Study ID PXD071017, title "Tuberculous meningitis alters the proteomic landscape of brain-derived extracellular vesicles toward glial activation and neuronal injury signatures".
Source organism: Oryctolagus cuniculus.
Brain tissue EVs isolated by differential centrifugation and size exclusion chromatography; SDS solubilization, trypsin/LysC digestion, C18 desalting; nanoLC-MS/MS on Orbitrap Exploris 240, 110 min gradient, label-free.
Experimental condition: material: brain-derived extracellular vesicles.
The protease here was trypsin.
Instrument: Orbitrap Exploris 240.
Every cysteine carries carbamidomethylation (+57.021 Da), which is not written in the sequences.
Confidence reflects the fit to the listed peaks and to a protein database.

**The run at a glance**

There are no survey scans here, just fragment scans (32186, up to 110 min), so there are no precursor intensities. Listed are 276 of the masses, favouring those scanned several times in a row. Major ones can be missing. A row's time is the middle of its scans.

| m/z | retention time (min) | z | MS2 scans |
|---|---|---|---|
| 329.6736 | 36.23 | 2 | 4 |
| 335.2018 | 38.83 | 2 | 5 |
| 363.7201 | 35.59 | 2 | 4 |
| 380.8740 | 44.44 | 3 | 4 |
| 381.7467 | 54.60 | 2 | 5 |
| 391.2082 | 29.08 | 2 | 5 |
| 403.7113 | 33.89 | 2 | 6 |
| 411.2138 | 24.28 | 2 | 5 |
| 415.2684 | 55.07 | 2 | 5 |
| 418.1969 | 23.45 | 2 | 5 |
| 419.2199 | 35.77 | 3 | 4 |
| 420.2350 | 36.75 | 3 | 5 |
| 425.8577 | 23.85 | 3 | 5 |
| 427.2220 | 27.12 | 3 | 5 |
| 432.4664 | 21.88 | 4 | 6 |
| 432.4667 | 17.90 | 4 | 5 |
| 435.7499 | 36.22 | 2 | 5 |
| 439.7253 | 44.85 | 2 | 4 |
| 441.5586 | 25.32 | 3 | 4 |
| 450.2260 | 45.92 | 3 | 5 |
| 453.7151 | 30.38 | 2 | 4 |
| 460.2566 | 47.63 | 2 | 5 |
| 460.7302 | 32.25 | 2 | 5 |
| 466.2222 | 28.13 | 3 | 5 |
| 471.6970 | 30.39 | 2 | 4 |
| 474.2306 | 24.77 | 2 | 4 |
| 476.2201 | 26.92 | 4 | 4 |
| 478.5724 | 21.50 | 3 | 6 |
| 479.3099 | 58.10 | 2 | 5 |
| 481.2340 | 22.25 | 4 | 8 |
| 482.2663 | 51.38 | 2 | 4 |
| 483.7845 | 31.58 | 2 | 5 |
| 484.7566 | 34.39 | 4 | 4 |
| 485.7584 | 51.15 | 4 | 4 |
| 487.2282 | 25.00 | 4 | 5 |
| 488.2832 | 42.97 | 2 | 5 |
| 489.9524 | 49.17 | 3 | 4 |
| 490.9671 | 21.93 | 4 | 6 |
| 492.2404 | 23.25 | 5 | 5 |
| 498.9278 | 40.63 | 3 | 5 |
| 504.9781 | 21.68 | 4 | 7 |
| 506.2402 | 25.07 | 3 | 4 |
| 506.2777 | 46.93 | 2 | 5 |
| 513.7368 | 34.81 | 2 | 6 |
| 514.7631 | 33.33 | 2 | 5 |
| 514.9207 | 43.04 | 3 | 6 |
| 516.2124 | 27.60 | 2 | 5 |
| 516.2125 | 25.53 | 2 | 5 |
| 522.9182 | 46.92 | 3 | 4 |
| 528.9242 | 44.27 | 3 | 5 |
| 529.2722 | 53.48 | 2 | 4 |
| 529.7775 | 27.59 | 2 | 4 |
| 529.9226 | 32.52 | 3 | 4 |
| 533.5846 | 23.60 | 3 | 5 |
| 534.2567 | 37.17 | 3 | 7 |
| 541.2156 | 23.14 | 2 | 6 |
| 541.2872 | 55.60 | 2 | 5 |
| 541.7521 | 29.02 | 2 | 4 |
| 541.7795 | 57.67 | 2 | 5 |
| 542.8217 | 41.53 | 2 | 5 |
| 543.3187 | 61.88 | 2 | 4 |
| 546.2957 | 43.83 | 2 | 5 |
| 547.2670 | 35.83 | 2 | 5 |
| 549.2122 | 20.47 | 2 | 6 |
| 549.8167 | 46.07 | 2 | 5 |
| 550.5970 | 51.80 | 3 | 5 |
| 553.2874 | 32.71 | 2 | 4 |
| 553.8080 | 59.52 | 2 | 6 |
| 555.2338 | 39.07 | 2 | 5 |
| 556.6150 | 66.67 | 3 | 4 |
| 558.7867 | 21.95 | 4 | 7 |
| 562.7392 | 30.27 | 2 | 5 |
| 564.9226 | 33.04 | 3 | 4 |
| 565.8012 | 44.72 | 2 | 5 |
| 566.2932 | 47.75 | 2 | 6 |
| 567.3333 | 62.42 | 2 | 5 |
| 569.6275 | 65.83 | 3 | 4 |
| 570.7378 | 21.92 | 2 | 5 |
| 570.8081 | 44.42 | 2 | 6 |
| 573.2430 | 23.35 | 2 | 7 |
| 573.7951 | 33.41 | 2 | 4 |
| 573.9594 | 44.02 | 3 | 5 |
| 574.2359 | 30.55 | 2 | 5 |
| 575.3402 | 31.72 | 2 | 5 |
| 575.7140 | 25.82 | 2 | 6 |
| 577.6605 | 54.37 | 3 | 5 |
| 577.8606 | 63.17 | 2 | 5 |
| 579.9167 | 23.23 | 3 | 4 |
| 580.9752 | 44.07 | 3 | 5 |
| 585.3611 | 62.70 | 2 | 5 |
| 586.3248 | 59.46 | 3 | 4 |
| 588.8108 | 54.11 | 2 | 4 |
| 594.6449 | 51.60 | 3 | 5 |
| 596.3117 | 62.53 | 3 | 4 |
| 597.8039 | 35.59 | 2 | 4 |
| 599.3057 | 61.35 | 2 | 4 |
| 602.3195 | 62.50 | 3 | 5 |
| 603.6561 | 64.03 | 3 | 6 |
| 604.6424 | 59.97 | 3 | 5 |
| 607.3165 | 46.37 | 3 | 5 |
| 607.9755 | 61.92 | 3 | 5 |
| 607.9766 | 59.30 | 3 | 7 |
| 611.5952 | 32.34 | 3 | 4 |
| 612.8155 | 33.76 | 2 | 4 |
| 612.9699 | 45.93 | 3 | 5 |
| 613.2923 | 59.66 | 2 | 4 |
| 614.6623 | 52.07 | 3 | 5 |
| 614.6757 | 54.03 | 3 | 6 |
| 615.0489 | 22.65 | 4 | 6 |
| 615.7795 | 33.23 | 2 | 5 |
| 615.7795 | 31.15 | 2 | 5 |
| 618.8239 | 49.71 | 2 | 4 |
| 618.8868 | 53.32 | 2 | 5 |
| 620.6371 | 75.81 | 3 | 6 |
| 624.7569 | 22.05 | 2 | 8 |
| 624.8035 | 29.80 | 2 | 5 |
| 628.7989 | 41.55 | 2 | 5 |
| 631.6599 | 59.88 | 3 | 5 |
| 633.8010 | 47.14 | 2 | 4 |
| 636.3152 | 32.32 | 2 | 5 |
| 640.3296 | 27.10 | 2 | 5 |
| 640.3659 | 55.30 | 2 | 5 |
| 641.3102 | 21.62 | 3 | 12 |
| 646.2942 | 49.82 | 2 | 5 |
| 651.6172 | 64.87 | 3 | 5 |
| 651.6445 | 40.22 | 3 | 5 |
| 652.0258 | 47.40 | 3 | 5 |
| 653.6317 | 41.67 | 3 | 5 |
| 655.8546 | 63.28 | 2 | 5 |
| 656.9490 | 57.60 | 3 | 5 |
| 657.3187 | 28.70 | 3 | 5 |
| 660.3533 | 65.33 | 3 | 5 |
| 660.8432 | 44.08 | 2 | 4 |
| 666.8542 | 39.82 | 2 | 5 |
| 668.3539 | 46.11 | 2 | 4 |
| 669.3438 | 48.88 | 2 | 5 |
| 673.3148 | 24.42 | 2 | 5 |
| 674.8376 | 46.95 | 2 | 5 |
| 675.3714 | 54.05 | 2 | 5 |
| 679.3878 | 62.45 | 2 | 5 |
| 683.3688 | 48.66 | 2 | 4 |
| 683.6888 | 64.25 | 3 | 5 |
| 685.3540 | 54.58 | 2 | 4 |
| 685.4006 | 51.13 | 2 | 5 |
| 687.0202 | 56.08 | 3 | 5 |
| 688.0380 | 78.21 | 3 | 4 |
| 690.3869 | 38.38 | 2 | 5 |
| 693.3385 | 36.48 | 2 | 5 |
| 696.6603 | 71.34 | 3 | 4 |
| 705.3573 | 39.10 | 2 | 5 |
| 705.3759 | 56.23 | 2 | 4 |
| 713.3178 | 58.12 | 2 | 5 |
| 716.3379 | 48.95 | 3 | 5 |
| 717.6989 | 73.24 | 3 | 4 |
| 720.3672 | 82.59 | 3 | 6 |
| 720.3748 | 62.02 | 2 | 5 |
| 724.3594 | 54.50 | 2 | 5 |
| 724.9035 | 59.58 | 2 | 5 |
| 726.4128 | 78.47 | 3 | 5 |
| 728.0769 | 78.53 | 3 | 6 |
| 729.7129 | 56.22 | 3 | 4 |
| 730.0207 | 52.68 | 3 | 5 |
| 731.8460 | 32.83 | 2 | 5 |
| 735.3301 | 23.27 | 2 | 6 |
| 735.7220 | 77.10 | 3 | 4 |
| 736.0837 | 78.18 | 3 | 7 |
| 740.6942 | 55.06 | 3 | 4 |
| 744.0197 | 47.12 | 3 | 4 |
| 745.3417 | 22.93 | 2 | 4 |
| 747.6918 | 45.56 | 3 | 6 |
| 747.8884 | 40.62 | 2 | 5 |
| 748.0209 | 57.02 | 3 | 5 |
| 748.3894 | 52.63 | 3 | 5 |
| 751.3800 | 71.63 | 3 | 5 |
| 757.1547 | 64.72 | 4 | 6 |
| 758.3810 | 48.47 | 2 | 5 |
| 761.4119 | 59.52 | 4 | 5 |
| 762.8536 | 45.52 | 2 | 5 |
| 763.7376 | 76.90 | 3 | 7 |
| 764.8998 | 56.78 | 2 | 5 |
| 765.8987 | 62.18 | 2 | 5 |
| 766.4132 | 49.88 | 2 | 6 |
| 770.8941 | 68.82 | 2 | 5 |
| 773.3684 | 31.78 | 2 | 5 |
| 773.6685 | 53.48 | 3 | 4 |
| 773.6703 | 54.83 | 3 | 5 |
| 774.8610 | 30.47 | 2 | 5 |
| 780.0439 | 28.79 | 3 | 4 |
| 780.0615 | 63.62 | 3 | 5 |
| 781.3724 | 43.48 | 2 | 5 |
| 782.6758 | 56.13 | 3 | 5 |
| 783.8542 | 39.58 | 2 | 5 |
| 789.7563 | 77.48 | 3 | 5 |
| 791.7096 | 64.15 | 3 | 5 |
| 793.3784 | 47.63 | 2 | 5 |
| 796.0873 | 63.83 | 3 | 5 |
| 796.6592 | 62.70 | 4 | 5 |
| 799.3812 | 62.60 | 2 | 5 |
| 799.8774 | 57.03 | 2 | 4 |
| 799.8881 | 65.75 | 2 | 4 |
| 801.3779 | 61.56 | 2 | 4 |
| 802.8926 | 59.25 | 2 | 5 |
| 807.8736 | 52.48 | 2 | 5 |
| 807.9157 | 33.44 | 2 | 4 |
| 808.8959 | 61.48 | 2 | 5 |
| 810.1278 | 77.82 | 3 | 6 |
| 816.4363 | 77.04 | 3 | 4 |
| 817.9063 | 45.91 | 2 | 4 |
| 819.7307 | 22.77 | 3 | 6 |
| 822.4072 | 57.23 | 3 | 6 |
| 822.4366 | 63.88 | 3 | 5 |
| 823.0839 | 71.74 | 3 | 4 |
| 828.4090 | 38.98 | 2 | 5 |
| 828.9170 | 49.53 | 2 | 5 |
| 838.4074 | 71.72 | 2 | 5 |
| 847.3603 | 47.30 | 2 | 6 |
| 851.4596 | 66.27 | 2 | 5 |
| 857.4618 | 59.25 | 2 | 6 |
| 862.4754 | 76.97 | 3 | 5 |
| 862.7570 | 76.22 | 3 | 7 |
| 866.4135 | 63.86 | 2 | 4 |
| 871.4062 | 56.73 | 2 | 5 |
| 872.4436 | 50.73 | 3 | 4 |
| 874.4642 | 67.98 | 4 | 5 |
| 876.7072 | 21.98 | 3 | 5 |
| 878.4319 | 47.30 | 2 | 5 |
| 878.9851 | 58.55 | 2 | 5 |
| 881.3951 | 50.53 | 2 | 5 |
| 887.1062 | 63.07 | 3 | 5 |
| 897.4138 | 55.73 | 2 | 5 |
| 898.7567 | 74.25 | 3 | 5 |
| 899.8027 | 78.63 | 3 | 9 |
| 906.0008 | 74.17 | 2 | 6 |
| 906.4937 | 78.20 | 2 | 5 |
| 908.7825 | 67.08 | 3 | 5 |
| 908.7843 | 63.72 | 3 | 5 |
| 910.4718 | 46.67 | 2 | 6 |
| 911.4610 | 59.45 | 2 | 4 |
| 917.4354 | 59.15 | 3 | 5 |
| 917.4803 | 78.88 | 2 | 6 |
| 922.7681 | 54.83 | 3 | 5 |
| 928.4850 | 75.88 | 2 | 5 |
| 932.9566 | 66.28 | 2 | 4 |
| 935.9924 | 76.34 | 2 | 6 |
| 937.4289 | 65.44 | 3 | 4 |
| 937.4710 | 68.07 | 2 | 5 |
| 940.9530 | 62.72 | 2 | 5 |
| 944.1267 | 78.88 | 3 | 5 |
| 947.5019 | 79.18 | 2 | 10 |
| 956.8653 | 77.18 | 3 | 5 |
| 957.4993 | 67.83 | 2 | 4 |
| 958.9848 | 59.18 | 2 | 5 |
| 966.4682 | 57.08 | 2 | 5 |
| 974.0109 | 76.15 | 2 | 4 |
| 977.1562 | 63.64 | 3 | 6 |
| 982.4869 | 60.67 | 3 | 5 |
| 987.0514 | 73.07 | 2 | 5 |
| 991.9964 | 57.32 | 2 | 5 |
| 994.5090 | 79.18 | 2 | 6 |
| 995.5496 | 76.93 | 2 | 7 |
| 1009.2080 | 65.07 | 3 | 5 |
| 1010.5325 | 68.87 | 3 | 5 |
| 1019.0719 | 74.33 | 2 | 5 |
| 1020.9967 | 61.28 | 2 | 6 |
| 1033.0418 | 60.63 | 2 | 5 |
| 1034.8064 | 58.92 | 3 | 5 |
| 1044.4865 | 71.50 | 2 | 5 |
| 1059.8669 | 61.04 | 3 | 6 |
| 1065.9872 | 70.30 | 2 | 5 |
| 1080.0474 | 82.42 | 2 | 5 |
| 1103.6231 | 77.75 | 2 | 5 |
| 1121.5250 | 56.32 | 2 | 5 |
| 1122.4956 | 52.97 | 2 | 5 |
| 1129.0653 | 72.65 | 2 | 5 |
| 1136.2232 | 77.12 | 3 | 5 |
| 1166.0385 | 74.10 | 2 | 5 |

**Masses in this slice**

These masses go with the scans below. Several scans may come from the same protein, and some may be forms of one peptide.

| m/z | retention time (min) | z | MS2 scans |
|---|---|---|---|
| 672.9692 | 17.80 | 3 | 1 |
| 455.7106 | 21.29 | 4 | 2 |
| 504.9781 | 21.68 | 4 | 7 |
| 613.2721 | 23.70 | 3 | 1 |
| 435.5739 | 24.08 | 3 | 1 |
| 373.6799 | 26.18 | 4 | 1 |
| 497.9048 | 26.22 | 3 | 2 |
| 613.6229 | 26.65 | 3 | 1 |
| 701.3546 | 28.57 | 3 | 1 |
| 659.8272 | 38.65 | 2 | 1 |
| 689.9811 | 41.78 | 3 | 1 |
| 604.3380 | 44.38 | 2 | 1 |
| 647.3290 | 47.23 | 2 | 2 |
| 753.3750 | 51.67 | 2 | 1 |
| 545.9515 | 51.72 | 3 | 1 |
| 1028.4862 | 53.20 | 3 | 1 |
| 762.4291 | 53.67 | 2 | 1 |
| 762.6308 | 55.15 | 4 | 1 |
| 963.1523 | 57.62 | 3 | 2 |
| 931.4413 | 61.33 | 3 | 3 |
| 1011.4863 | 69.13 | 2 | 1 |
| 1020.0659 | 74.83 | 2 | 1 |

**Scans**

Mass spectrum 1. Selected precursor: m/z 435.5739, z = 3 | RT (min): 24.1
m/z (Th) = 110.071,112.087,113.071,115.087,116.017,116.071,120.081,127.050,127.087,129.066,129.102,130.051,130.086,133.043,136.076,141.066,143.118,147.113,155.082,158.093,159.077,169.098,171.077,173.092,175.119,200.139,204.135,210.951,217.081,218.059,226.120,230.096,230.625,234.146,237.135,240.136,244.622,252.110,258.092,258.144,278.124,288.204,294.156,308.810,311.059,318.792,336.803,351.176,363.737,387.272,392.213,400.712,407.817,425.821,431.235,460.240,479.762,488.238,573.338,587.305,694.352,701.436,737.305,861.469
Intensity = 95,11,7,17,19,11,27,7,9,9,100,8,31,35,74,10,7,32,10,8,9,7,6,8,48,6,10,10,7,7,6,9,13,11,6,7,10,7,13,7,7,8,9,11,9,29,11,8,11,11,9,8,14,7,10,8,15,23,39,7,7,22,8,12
Peaks accounted for: imm. H 110.071, y1-H2O 129.102, y1-NH3 130.086, y1 147.113, y2 204.135, b4^2+ 244.622, b2 252.110, b5^2+ 294.156, b3 351.176, y4 392.213, b7^2+ 400.712, a4 460.240, b4 488.238, b5 587.305
Call: HNVHVVNISTGK - 99%
Protein: WD repeat domain 13 (WDR13, G1T7G9)

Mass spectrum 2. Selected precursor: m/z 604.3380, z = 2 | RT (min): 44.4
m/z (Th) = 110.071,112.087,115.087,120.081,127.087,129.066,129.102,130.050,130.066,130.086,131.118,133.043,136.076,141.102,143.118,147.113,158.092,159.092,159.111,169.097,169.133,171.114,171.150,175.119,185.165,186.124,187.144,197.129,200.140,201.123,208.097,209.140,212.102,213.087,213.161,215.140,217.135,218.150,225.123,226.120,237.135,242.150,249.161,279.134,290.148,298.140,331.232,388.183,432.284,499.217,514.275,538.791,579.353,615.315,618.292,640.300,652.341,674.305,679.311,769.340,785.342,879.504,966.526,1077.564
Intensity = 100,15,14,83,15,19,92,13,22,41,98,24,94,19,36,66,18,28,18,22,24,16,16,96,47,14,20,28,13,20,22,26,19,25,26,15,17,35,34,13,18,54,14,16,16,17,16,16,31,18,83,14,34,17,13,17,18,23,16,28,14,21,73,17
Peaks accounted for: imm. F 120.081, y1-H2O 129.102, y1-NH3 130.086, y1 147.113, y2-H2O 200.140, y2-NH3 201.123, y2 218.150, b2-NH3 225.123, b2 242.150, y3 331.232, internal-SSNV 388.183, y4 432.284, y10-H2O^2+ 538.791, y5 579.353, y8 879.504, y9 966.526, y10-NH3 1077.564
Call: LQSSNVFTIAK - 99%
Protein: a variant or close relative of AP complex subunit beta (AP2B1, G1SL02)

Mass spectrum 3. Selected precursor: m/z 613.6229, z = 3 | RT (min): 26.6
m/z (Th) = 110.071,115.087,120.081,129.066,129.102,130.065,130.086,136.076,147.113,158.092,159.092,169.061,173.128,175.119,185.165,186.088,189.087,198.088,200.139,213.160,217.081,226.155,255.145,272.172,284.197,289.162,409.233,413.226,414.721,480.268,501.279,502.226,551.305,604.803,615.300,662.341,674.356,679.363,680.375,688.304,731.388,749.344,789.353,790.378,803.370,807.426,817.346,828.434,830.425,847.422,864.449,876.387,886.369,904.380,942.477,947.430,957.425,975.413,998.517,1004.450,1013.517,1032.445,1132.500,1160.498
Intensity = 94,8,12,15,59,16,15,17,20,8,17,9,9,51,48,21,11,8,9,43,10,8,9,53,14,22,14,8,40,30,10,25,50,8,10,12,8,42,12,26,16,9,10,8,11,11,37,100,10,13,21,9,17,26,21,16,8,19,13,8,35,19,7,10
Peaks accounted for: imm. H 110.071, internal-AG 129.066, y1-NH3 158.092, imm. W 159.092, y1 175.119, internal-GQ 186.088, internal-ES-CO 189.087, internal-ES 217.081, y2-NH3 255.145, y2 272.172, y3 409.233, y4 480.268, b4 502.226, y5 551.305, y6-NH3 662.341, y6 679.363, b5 688.304, y14-H2O^2+ 789.353, y7 807.426, b6 817.346, y8-NH3 847.422, y8 864.449, a7 876.387, b7-H2O 886.369, b7 904.380, b8 975.413, a9 1004.450, b9 1032.445, a10 1132.500, b10 1160.498
Call: SREEWESAGQQAAHPR - 99%
Protein: E2 ubiquitin-conjugating enzyme (A0A5F9DII5)
Apparently also in the isolation window: VLANPGNSQVAR, charge 2, m/z 613.34; its peaks: b2 213.160, b3 284.197, y6 674.356, y8 828.434, y9 942.477, y10 1013.517

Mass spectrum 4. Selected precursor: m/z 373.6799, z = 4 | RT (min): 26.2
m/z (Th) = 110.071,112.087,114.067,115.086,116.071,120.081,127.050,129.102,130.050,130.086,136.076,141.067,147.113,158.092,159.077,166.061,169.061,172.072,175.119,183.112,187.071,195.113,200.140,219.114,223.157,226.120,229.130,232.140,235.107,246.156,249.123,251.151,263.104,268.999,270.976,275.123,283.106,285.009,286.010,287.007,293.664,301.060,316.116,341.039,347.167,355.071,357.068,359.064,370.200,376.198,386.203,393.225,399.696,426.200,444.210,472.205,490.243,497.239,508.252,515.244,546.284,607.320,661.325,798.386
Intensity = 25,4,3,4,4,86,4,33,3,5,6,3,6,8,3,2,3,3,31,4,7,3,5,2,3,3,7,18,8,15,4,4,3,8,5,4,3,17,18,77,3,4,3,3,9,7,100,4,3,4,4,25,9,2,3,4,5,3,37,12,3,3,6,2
Peaks accounted for: imm. H 110.071, imm. R-NH3 112.087, imm. F 120.081, y1-NH3 158.092, y1 175.119, y2 232.140, a2 249.123, y3 347.167, y7^2+ 399.696, y6 661.325, y7 798.386
Call: FEGNFVHGEKN(deam)GR - 65%
Protein: Histone-lysine N-methyltransferase SETD7 (SETD7, G1TPD4), if the peptide is right

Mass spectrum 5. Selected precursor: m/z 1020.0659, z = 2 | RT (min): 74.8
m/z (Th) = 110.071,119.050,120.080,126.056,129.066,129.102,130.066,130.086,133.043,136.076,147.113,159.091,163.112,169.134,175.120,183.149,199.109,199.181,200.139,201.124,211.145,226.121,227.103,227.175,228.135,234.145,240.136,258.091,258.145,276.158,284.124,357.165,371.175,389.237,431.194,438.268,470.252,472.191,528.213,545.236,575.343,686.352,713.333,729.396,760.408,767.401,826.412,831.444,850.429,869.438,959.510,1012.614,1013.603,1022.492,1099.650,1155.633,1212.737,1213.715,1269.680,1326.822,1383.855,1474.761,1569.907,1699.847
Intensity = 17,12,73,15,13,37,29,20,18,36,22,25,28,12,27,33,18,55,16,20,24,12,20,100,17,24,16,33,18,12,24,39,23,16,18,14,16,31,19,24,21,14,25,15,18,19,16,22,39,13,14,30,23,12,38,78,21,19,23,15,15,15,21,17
Peaks accounted for: imm. F 120.080, y1-H2O 129.102, y1-NH3 130.086, y1 147.113, a2 199.181, b2 227.175, y2-H2O 258.145, y2 276.158, internal-PEG 284.124, y3 389.237, internal-PEGF 431.194, internal-PEGFN 545.236, y6 760.408, y7 831.444, y15^2+ 850.429, y8 959.510, y10 1155.633, y11 1269.680, y15 1699.847
Call: ILLPEGFNPVQALEELEK - 90%
Protein: WD repeat-containing protein 81 (WDR81, G1SCK3)

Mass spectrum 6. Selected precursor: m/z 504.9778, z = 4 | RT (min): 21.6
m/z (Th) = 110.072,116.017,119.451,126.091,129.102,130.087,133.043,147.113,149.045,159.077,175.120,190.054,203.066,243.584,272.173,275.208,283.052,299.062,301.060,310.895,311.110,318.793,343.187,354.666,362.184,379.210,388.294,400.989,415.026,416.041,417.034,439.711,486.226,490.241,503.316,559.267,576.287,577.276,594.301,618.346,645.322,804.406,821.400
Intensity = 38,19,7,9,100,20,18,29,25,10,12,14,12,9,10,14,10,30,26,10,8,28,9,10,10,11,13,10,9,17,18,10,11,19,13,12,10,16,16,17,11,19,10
Peaks accounted for: imm. H 110.072, y1-H2O 129.102, y1-NH3 130.087, imm. C(cam) 133.043, y1 147.113, y2 275.208, b3-NH3 362.184, b3 379.210, y3 388.294, b4-NH3 490.241, y4 503.316, b5-H2O 576.287, b5-NH3 577.276, b5 594.301, y5 618.346, y7 804.406
Call: QLHQSCQTDDGEDDLKK - 99%
Protein: COP9 signalosome complex subunit 2 (COPS2, G1SR16)

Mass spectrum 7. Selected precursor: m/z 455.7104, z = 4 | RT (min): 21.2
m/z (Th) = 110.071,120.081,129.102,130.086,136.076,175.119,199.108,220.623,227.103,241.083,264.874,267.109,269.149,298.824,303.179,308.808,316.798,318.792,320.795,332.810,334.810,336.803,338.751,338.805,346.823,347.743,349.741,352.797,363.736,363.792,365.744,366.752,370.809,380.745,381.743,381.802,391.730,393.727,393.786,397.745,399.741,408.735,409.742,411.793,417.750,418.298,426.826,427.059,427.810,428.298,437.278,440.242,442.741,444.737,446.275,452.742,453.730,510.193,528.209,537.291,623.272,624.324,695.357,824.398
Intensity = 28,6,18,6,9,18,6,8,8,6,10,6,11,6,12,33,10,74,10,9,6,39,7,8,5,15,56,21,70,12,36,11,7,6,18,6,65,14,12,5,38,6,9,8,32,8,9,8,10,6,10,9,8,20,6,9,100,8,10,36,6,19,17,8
Peaks accounted for: imm. H 110.071, y1 175.119, y3^2+ 220.623, y4^2+ 269.149, y2 303.179, y3 440.242, y4 537.291, b6-H2O 623.272, y5 624.324, y6 695.357, y7 824.398
Call: LSEHSSPEEEASPHQR - 90%
Protein: Protein phosphatase 1 regulatory subunit 1B (PPP1R1B, G1U6C8)

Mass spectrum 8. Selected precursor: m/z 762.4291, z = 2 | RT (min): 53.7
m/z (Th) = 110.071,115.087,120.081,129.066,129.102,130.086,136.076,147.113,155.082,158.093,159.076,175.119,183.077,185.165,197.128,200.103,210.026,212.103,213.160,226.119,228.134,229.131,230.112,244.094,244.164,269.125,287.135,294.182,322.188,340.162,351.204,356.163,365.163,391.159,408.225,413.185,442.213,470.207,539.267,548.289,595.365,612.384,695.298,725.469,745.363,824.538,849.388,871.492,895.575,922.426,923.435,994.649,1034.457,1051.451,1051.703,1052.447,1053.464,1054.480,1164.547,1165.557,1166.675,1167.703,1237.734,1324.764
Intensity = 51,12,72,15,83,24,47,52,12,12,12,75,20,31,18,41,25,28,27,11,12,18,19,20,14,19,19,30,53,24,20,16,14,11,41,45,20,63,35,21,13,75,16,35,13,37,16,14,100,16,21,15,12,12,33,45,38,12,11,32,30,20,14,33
Peaks accounted for: y1-NH3 158.093, y1 175.119, b2-NH3 183.077, b2 200.103, internal-GVA 228.134, internal-ADG 244.094, b3-H2O 269.125, b3 287.135, b4-H2O 340.162, y5 612.384, y6 725.469, y7 824.538, y8 895.575, y9 994.649, y12 1237.734, y13 1324.764
Call: AQSADGVAVIPVLQR - 99%
Protein: ADP-sugar pyrophosphatase (NUDT5, G1SWZ1)

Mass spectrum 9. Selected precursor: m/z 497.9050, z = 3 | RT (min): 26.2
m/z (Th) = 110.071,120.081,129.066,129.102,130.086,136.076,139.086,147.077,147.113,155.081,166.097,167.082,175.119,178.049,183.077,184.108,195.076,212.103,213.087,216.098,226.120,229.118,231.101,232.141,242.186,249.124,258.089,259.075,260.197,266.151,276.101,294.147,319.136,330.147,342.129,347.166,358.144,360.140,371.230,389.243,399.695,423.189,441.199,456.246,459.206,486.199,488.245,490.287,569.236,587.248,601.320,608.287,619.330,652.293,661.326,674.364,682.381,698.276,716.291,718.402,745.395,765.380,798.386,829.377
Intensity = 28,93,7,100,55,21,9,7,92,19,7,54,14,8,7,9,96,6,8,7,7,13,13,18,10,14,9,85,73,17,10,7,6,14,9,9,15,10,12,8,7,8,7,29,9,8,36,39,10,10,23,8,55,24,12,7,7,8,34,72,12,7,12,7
Peaks accounted for: imm. H 110.071, imm. F 120.081, y1 175.119, y2 232.141, a2 249.124, y5-NH3^2+ 294.147, y3 347.166, y7^2+ 399.695, y6 661.326, y7 798.386
Call: FEGNFVHGEKN(deam)GR - 75%
Protein: Histone-lysine N-methyltransferase SETD7 (SETD7, G1TPD4), if the peptide is right

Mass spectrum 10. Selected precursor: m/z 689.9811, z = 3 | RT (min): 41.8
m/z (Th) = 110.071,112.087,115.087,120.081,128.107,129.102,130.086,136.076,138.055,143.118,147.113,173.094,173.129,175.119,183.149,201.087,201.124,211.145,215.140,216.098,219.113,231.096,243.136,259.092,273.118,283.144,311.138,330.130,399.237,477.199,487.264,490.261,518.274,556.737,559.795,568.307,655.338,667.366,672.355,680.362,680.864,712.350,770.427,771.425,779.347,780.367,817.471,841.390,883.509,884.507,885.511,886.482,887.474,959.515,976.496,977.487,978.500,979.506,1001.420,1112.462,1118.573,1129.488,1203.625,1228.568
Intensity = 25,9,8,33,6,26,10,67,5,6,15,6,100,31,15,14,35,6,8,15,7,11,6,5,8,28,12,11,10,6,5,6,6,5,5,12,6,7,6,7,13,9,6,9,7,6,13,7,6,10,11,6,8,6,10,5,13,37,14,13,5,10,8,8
Peaks accounted for: imm. H 110.071, imm. F 120.081, y1-H2O 129.102, y1-NH3 130.086, imm. Y 136.076, y1 147.113, internal-AE-CO 173.094, a2 173.129, internal-AE 201.087, b2 201.124, internal-FA 219.113, internal-EE-CO 231.096, internal-EE 259.092, internal-YF-CO 283.144, internal-YF 311.138, internal-AEE 330.130, internal-FAEE 477.199, y4 518.274, y9-NH3^2+ 556.737, y5 655.338, y6 712.350, y13^2+ 779.347, y7 841.390, y8 1001.420, y9-NH3 1112.462, y9 1129.488, y10 1228.568
Call: TVYFAEEVQCEGHSFHK - 99%
Protein: Cysteine and glycine-rich protein 1 (CSRP1, G1SZ00)

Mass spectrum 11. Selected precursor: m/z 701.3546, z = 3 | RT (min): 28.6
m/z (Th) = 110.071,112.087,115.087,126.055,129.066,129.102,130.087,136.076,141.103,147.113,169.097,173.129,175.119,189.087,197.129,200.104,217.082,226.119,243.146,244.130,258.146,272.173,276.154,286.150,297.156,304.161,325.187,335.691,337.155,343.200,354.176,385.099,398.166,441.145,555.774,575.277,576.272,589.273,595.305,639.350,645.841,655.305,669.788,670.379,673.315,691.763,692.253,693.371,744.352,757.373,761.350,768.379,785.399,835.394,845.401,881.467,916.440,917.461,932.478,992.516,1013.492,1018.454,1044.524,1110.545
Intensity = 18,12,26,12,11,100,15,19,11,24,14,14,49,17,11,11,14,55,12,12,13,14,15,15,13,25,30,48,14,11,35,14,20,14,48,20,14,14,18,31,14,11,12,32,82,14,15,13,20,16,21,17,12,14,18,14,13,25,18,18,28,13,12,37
Peaks accounted for: y1-H2O 129.102, y1-NH3 130.087, y1 147.113, b2-H2O 226.119, b2 244.130, y2-H2O 258.146, y2 276.154, b3-H2O 297.156, internal-PVQ 325.187, internal-QPQ 354.176, internal-PGGAD 398.166, y12^2+ 555.774, b6 639.350, y7-H2O 655.305, y7 673.315, y8 744.352, y9 845.401, y10 916.440, b9 992.516, y11 1013.492, y12 1110.545
Call: DKAPVQPQQPPATAPGGADEK - 99%
Protein: 26S proteasome non-ATPase regulatory subunit 2 (PSMD2, G1SSA2)

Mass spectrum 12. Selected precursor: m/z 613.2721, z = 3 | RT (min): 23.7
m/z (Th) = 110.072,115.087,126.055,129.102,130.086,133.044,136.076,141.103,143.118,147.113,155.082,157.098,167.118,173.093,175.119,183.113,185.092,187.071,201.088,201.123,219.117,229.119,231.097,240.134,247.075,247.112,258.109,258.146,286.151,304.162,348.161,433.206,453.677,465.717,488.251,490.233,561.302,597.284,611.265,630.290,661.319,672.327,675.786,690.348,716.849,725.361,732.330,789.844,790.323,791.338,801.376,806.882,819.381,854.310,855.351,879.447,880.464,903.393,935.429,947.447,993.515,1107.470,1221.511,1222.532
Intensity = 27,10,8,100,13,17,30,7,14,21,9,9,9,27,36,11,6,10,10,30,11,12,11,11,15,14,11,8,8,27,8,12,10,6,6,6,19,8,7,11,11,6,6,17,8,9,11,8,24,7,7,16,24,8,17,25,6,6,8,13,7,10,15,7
Peaks accounted for: imm. C(cam) 133.044, y1 175.119, y2-H2O 286.151, y2 304.162, y3 433.206, y7-NH3^2+ 465.717, b4 488.251, y4 561.302, y9^2+ 611.265, y5-H2O 672.327, y10^2+ 675.786, y5 690.348, y11^2+ 732.330, y12^2+ 789.844, y6-H2O 801.376, y6 819.381, y13^2+ 855.351, y7 947.447, y8 1107.470, y9 1221.511
Call: KMDLENCQEEKEER - 99%
Protein: LIM and calponin homology domains 1 (LIMCH1, G1T9Q0)

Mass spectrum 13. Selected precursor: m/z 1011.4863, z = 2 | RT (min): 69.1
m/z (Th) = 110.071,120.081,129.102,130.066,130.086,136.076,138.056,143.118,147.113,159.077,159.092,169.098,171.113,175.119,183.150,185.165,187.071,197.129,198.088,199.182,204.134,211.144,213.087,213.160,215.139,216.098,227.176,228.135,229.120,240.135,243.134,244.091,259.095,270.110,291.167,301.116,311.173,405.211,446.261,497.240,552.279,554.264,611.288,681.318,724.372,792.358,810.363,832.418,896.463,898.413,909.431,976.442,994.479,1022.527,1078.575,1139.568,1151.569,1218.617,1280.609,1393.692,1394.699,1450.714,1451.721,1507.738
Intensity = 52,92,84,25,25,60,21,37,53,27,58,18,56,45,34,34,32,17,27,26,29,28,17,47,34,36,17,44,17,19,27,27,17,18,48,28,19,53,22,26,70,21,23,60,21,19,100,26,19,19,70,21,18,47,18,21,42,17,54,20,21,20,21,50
Peaks accounted for: imm. F 120.081, y1-H2O 129.102, y1-NH3 130.086, a2 143.118, y1 147.113, internal-GT 159.077, b2 171.113, internal-LV-CO 185.165, internal-GE 187.071, internal-GTG-H2O 198.088, y2 204.134, internal-LV 213.160, internal-LE-CO 215.139, internal-GTG 216.098, b3 228.135, internal-VE 229.120, internal-LE 243.134, internal-GEG 244.091, internal-EE 259.095, y3 291.167, internal-GEGG 301.116, b4-H2O 311.173, y4 405.211, b6-H2O 497.240, y5 552.279, b7-H2O 554.264, b8-H2O 611.288, y6 681.318, b9-H2O 724.372, y7-H2O 792.358, y7 810.363, y8 909.431, y9 1022.527, y10 1151.569, y11 1280.609, y12 1393.692, y12 isotope 1394.699, y13 1450.714, y13 isotope 1451.721, y14 1507.738
Call: VAGTGEGGLEELVEEFNSGK - 99%
Protein: E2 ubiquitin-conjugating enzyme (A0A5F9DII5)

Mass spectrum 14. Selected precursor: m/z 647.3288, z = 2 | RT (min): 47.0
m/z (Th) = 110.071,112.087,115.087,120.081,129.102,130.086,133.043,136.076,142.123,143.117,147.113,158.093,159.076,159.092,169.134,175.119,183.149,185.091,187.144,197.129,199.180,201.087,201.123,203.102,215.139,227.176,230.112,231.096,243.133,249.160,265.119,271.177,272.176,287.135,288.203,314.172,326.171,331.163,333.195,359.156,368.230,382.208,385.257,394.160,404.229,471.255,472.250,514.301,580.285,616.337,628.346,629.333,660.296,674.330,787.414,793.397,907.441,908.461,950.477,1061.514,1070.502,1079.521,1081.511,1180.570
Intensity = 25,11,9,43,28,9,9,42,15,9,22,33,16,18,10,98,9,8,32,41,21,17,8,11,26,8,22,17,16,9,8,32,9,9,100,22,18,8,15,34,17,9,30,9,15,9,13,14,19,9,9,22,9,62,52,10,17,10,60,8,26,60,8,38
Peaks accounted for: imm. R-NH3 112.087, imm. C(cam) 133.043, imm. Y 136.076, y1-NH3 158.093, y1 175.119, a2 187.144, b2-H2O 197.129, internal-TE-CO 203.102, b2 215.139, internal-TE 231.096, y2-NH3 271.177, y2 288.203, b3-H2O 326.171, y3-NH3 368.230, y3 385.257, internal-TEY 394.160, y4 514.301, y5 674.330, y6 787.414, y7 950.477, y8-H2O 1061.514, y8 1079.521, y9 1180.570
Call: ITEYLCEPLR - 99%
Protein: AP complex subunit beta (AP2B1, G1SL02)

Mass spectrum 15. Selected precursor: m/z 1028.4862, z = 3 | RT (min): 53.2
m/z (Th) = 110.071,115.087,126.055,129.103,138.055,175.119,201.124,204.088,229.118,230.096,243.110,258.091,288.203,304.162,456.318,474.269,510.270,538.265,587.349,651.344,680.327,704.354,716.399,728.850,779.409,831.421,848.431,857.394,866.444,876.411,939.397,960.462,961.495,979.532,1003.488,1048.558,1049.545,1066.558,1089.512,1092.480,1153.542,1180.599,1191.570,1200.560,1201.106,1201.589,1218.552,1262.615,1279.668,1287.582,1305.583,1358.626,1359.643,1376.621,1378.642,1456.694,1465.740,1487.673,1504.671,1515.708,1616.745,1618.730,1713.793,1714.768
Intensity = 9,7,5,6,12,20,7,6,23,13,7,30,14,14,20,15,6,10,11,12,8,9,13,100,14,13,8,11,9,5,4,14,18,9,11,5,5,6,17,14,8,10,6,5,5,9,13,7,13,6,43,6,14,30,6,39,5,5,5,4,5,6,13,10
Peaks accounted for: imm. H 110.071, y1 175.119, internal-SI 201.124, internal-NQ 243.110, y2 288.203, y4 474.269, a5 510.270, b5 538.265, y5 587.349, b6 651.344, y6 716.399, b7 779.409, y7 831.421, b8-H2O 848.431, b8 866.444, y8 960.462, b9 979.532, b10-H2O 1048.558, b10-NH3 1049.545, b10 1066.558, y9 1089.512, b11 1180.599, y10-H2O 1200.560, y10 1218.552, b12 1279.668, y11-H2O 1287.582, y11 1305.583, y12-H2O 1358.626, y12 1376.621, b14 1465.740, y13-NH3 1487.673, y13 1504.671, y14 1618.730
Call: IAESHLQSISNVGENQASEEEDELGELR - 99%
Protein: Protein phosphatase 1 regulatory subunit 1B (PPP1R1B, G1U6C8)

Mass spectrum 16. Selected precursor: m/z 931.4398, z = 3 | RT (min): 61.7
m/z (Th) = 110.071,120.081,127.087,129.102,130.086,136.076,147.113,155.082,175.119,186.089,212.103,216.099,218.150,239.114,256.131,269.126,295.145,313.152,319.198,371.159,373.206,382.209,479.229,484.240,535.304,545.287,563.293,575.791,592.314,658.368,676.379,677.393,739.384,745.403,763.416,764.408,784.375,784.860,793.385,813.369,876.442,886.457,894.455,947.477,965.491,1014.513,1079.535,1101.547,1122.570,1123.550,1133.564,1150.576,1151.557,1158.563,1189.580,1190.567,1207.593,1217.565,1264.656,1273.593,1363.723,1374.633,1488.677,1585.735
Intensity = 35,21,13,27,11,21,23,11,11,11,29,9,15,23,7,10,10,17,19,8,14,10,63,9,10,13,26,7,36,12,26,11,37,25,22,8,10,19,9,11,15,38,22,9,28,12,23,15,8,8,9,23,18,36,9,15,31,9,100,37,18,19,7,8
Peaks accounted for: no assignments
Call: no peptide assigned

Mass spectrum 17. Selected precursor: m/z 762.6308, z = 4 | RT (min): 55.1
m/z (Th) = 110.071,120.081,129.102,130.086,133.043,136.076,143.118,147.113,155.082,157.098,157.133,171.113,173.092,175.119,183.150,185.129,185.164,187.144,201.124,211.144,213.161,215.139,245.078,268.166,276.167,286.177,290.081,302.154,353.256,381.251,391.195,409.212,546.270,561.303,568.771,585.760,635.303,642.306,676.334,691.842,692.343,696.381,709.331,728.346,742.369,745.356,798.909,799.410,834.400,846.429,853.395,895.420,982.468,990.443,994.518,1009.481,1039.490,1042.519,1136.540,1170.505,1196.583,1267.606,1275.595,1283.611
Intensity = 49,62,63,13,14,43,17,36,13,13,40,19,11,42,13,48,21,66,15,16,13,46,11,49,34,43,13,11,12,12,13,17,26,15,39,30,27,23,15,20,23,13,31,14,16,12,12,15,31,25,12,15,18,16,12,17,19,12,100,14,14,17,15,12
Peaks accounted for: imm. H 110.071, imm. F 120.081, y1-H2O 129.102, y1-NH3 130.086, imm. Y 136.076, y1 147.113, internal-PG 155.082, a2 157.133, internal-AT 173.092, b2 185.129, internal-LV-CO 185.164, internal-TL-CO 187.144, internal-LV 213.161, internal-TL 215.139, b3-H2O 268.166, b3 286.177, b4-H2O 381.251, y3-H2O 391.195, y3 409.212, y4 546.270, y10^2+ 568.771, y5 709.331, y8 982.468, y9 1039.490, y10 1136.540, y22^2+ 1275.595
Call: LATLVSTEEGRPHFELMPGSSVYHFDK - 90%
Protein: Histone-lysine N-methyltransferase SETD7 (SETD7, G1TPD4)

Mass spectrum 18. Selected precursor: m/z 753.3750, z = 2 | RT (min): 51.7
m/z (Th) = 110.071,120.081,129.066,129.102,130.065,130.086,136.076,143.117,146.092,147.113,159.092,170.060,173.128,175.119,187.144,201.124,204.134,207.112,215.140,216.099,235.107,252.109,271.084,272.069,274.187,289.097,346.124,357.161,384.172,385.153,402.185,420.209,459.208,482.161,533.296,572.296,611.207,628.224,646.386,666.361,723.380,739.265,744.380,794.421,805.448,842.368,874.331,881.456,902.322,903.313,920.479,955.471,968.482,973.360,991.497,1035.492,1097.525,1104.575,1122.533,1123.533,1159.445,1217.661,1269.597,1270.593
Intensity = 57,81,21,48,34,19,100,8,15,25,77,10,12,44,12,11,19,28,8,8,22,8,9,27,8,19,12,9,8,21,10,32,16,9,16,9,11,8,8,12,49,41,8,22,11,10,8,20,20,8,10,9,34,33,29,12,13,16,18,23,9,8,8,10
Peaks accounted for: y1-H2O 129.102, y1-NH3 130.086, y1 147.113, y2 204.134, b2-H2O 271.084, b2-NH3 272.069, b2 289.097, internal-SEE 346.124, b3-H2O 384.172, b3-NH3 385.153, b3 402.185, y4 420.209, internal-ISEE 459.208, y5 533.296, y6 646.386, precursor-H2O^2+ 744.380, b7-H2O 842.368, y9 991.497, y10 1104.575, y11 1217.661
Call: QCIISEELISEGK - 90%
Protein: ADP-sugar pyrophosphatase (NUDT5, G1SWZ1)
Apparently also in the isolation window: YAFSDDSSELTIR, charge 2, m/z 752.35; its peaks: y1 175.119, b2 235.107, y7 805.448, y9 1035.492, y10 1122.533, y11 1269.597

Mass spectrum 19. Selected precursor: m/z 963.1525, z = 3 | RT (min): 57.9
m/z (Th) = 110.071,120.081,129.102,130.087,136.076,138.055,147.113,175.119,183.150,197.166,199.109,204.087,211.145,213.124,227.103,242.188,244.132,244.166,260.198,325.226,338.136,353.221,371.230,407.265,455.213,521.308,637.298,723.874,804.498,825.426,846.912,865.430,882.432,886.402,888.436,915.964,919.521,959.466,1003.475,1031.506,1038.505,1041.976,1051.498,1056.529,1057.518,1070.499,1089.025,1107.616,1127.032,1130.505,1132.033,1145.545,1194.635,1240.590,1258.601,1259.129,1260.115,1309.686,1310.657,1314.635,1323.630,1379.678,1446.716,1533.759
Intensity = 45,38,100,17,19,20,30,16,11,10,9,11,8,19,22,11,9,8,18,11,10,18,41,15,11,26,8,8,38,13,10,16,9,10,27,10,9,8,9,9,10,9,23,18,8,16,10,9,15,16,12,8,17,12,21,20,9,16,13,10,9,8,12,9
Peaks accounted for: y1-H2O 129.102, y1-NH3 130.087, imm. Y 136.076, y1 147.113, b2 242.188, y2 260.198, internal-SYS 338.136, b3-H2O 353.221, b3 371.230, y7-NH3 865.430, y7 882.432, y9-NH3 1051.498, b10-NH3 1194.635, y22^2+ 1259.129, b23^2+ 1314.635, y23^2+ 1323.630
Call: LKEQILQTEQSYSSALEGMKM(ox)ESLK - 40% or LKEQILQTEQSYSSALEGM(ox)KMESLK - 20%
These differ only in where the modification sits.
Protein: Centrosomal protein of 63 kDa (CEP63, A0A5F9CMS8), if the peptide is right

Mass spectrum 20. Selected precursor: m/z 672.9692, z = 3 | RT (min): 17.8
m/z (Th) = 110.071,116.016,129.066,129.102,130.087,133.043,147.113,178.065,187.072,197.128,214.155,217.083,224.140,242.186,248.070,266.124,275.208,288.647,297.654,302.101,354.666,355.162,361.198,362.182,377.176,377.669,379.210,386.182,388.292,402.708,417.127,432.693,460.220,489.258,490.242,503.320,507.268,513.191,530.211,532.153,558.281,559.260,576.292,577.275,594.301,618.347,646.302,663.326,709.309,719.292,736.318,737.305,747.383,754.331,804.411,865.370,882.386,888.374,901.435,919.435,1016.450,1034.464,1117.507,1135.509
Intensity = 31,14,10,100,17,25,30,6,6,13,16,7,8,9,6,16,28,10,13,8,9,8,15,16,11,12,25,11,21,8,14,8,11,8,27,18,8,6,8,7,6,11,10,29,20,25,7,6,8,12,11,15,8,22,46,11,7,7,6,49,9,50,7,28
The same neutral mass as scan 6, in a different charge state, but 4 min earlier. The peaks in common include scan 6's b3, b5, y1, y2, y3, y4, y5 and y7.
Peaks accounted for: imm. H 110.071, y1-H2O 129.102, y1-NH3 130.087, imm. C(cam) 133.043, y1 147.113, internal-GE 187.072, a2 214.155, internal-TD 217.083, b2-H2O 224.140, internal-LK 242.186, internal-SC 248.070, internal-HQ 266.124, y2 275.208, b5-H2O^2+ 288.647, b5^2+ 297.654, internal-DGE 302.101, b3-H2O 361.198, b3-NH3 362.182, b6^2+ 377.669, b3 379.210, y3 388.292, y7^2+ 402.708, internal-DDGE 417.127, b7-H2O^2+ 432.693, y8^2+ 460.220, b4-H2O 489.258, b4-NH3 490.242, y4 503.320, b4 507.268, internal-HQSC 513.191, y10-H2O^2+ 559.260, b5-H2O 576.292, b5-NH3 577.275, b5 594.301, y5 618.347, b6-H2O 736.318, b6-NH3 737.305, y6 747.383, b6 754.331, y7 804.411, b7-NH3 865.370, b7 882.386, y15^2+ 888.374, y8-H2O 901.435, y8 919.435, y9-H2O 1016.450, y9 1034.464, y10-H2O 1117.507, y10 1135.509
Call: QLHQSCQTDDGEDDLKK - 99%
Protein: COP9 signalosome complex subunit 2 (COPS2, G1SR16)

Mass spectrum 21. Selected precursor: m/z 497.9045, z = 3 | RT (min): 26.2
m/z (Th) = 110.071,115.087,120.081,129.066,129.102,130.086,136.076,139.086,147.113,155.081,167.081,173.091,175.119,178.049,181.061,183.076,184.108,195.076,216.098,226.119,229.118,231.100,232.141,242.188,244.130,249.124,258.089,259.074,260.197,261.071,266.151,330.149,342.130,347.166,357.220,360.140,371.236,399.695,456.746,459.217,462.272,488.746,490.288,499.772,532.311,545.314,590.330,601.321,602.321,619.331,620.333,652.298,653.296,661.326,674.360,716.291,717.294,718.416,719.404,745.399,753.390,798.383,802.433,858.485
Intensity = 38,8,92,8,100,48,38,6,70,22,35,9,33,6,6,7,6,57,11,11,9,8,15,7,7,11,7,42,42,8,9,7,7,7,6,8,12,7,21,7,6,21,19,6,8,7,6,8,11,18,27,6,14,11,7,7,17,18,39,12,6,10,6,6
Peaks accounted for: imm. H 110.071, imm. F 120.081, y1 175.119, y2 232.141, a2 249.124, y3 347.166, y7^2+ 399.695, y6 661.326, y7 798.383
Call: FEGNFVHGEKN(deam)GR - 40%
Protein: Histone-lysine N-methyltransferase SETD7 (SETD7, G1TPD4), if the peptide is right

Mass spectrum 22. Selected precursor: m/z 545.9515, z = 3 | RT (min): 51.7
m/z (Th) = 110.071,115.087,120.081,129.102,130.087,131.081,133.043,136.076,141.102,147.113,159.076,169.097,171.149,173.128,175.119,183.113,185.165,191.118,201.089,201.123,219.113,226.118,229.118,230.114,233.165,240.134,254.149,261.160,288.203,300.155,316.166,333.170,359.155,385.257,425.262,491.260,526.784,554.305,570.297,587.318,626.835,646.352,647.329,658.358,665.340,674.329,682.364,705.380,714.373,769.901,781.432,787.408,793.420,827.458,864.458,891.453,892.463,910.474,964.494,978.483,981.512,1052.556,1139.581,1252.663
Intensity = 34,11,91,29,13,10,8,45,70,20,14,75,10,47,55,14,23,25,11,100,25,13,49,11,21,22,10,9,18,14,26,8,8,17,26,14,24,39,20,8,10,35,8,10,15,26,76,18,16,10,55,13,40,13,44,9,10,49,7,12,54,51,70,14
Against scan 14, the neutral mass is about 342.19 Da heavier. Shared peaks include that scan's y1, y2, y3, y5 and y6.
Peaks accounted for: imm. C(cam) 133.043, imm. Y 136.076, y1 175.119, y2 288.203, y3 385.257, y10^2+ 647.329, y5 674.329, y6 787.408
Call: VDKITEYLCEPLR - 85%
Protein: AP complex subunit beta (AP2B1, G1SL02)

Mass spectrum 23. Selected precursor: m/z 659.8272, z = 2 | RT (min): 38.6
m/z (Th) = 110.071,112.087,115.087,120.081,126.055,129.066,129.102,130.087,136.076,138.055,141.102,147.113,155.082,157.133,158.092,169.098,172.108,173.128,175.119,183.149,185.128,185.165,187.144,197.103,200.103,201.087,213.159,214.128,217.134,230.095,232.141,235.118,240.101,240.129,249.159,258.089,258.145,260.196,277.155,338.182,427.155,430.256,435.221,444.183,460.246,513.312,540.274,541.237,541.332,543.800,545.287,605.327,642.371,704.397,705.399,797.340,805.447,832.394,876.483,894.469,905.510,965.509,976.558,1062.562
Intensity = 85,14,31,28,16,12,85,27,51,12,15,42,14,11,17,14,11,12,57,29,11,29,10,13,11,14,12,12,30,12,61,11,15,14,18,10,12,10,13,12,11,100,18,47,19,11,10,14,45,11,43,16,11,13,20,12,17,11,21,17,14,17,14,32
Peaks accounted for: y1-H2O 129.102, y1-NH3 130.087, imm. Y 136.076, y1 147.113, a2 158.092, y2 260.196, y5 541.332, y7 805.447, y8 876.483
Call: ANPCAYTPPSLK - 99%
Protein: Protein phosphatase 1 regulatory subunit 1B (PPP1R1B, G1U6C8)

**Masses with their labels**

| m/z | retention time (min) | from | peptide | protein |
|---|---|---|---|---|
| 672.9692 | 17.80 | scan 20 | QLHQSCQTDDGEDDLKK | COPS2 |
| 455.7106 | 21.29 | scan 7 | LSEHSSPEEEASPHQR | PPP1R1B |
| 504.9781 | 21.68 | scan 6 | QLHQSCQTDDGEDDLKK | COPS2 |
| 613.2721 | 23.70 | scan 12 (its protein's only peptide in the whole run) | KMDLENCQEEKEER | LIMCH1 (rests on one peptide) |
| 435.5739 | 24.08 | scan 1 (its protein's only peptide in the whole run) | HNVHVVNISTGK | WDR13 (rests on one peptide) |
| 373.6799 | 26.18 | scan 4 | FEGNFVHGEKN(deam)GR (uncertain) | SETD7, if the peptide is right |
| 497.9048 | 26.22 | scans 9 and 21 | FEGNFVHGEKN(deam)GR (uncertain) | SETD7, if the peptide is right |
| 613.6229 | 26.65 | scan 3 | SREEWESAGQQAAHPR | E2 ubiquitin-conjugating enzyme (A0A5F9DII5) |
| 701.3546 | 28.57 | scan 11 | DKAPVQPQQPPATAPGGADEK | PSMD2 |
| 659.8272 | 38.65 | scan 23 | ANPCAYTPPSLK | PPP1R1B |
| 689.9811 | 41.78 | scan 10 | TVYFAEEVQCEGHSFHK | CSRP1 |
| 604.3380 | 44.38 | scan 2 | LQSSNVFTIAK | a variant or close relative of AP2B1 |
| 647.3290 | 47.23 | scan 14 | ITEYLCEPLR | AP2B1 |
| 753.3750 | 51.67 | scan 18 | QCIISEELISEGK | NUDT5 |
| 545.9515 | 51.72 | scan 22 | VDKITEYLCEPLR | AP2B1 |
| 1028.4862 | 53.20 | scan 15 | IAESHLQSISNVGENQASEEEDELGELR | PPP1R1B |
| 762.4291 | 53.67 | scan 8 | AQSADGVAVIPVLQR | NUDT5 |
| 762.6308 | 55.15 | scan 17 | LATLVSTEEGRPHFELMPGSSVYHFDK | SETD7 |
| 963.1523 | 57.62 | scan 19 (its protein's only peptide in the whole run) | LKEQILQTEQSYSSALEGMKM(ox)ESLK (only a guess) | CEP63, if the peptide is right (rests on one peptide) |
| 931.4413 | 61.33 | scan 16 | no label | - |
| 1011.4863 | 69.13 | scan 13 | VAGTGEGGLEELVEEFNSGK | E2 ubiquitin-conjugating enzyme (A0A5F9DII5) |
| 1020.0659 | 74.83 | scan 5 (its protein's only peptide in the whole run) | ILLPEGFNPVQALEELEK | WDR81 (rests on one peptide) |

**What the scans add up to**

- Scans 2, 14 and 22: 3 peptides of AP complex subunit beta (AP2B1, G1SL02) or of its close relatives.
- Scans 3 and 13: 2 peptides of E2 ubiquitin-conjugating enzyme (A0A5F9DII5). These scans cover residues 291-310 and 496-511 of its 712 residues.
- Scans 7, 15 and 23: 3 peptides of Protein phosphatase 1 regulatory subunit 1B (PPP1R1B, G1U6C8). These scans cover residues 5-20, 33-44 and 49-76 of its 165 residues.
- Scans 8 and 18: 2 peptides of ADP-sugar pyrophosphatase (NUDT5, G1SWZ1). These scans cover residues 15-27 and 56-70 of its 219 residues.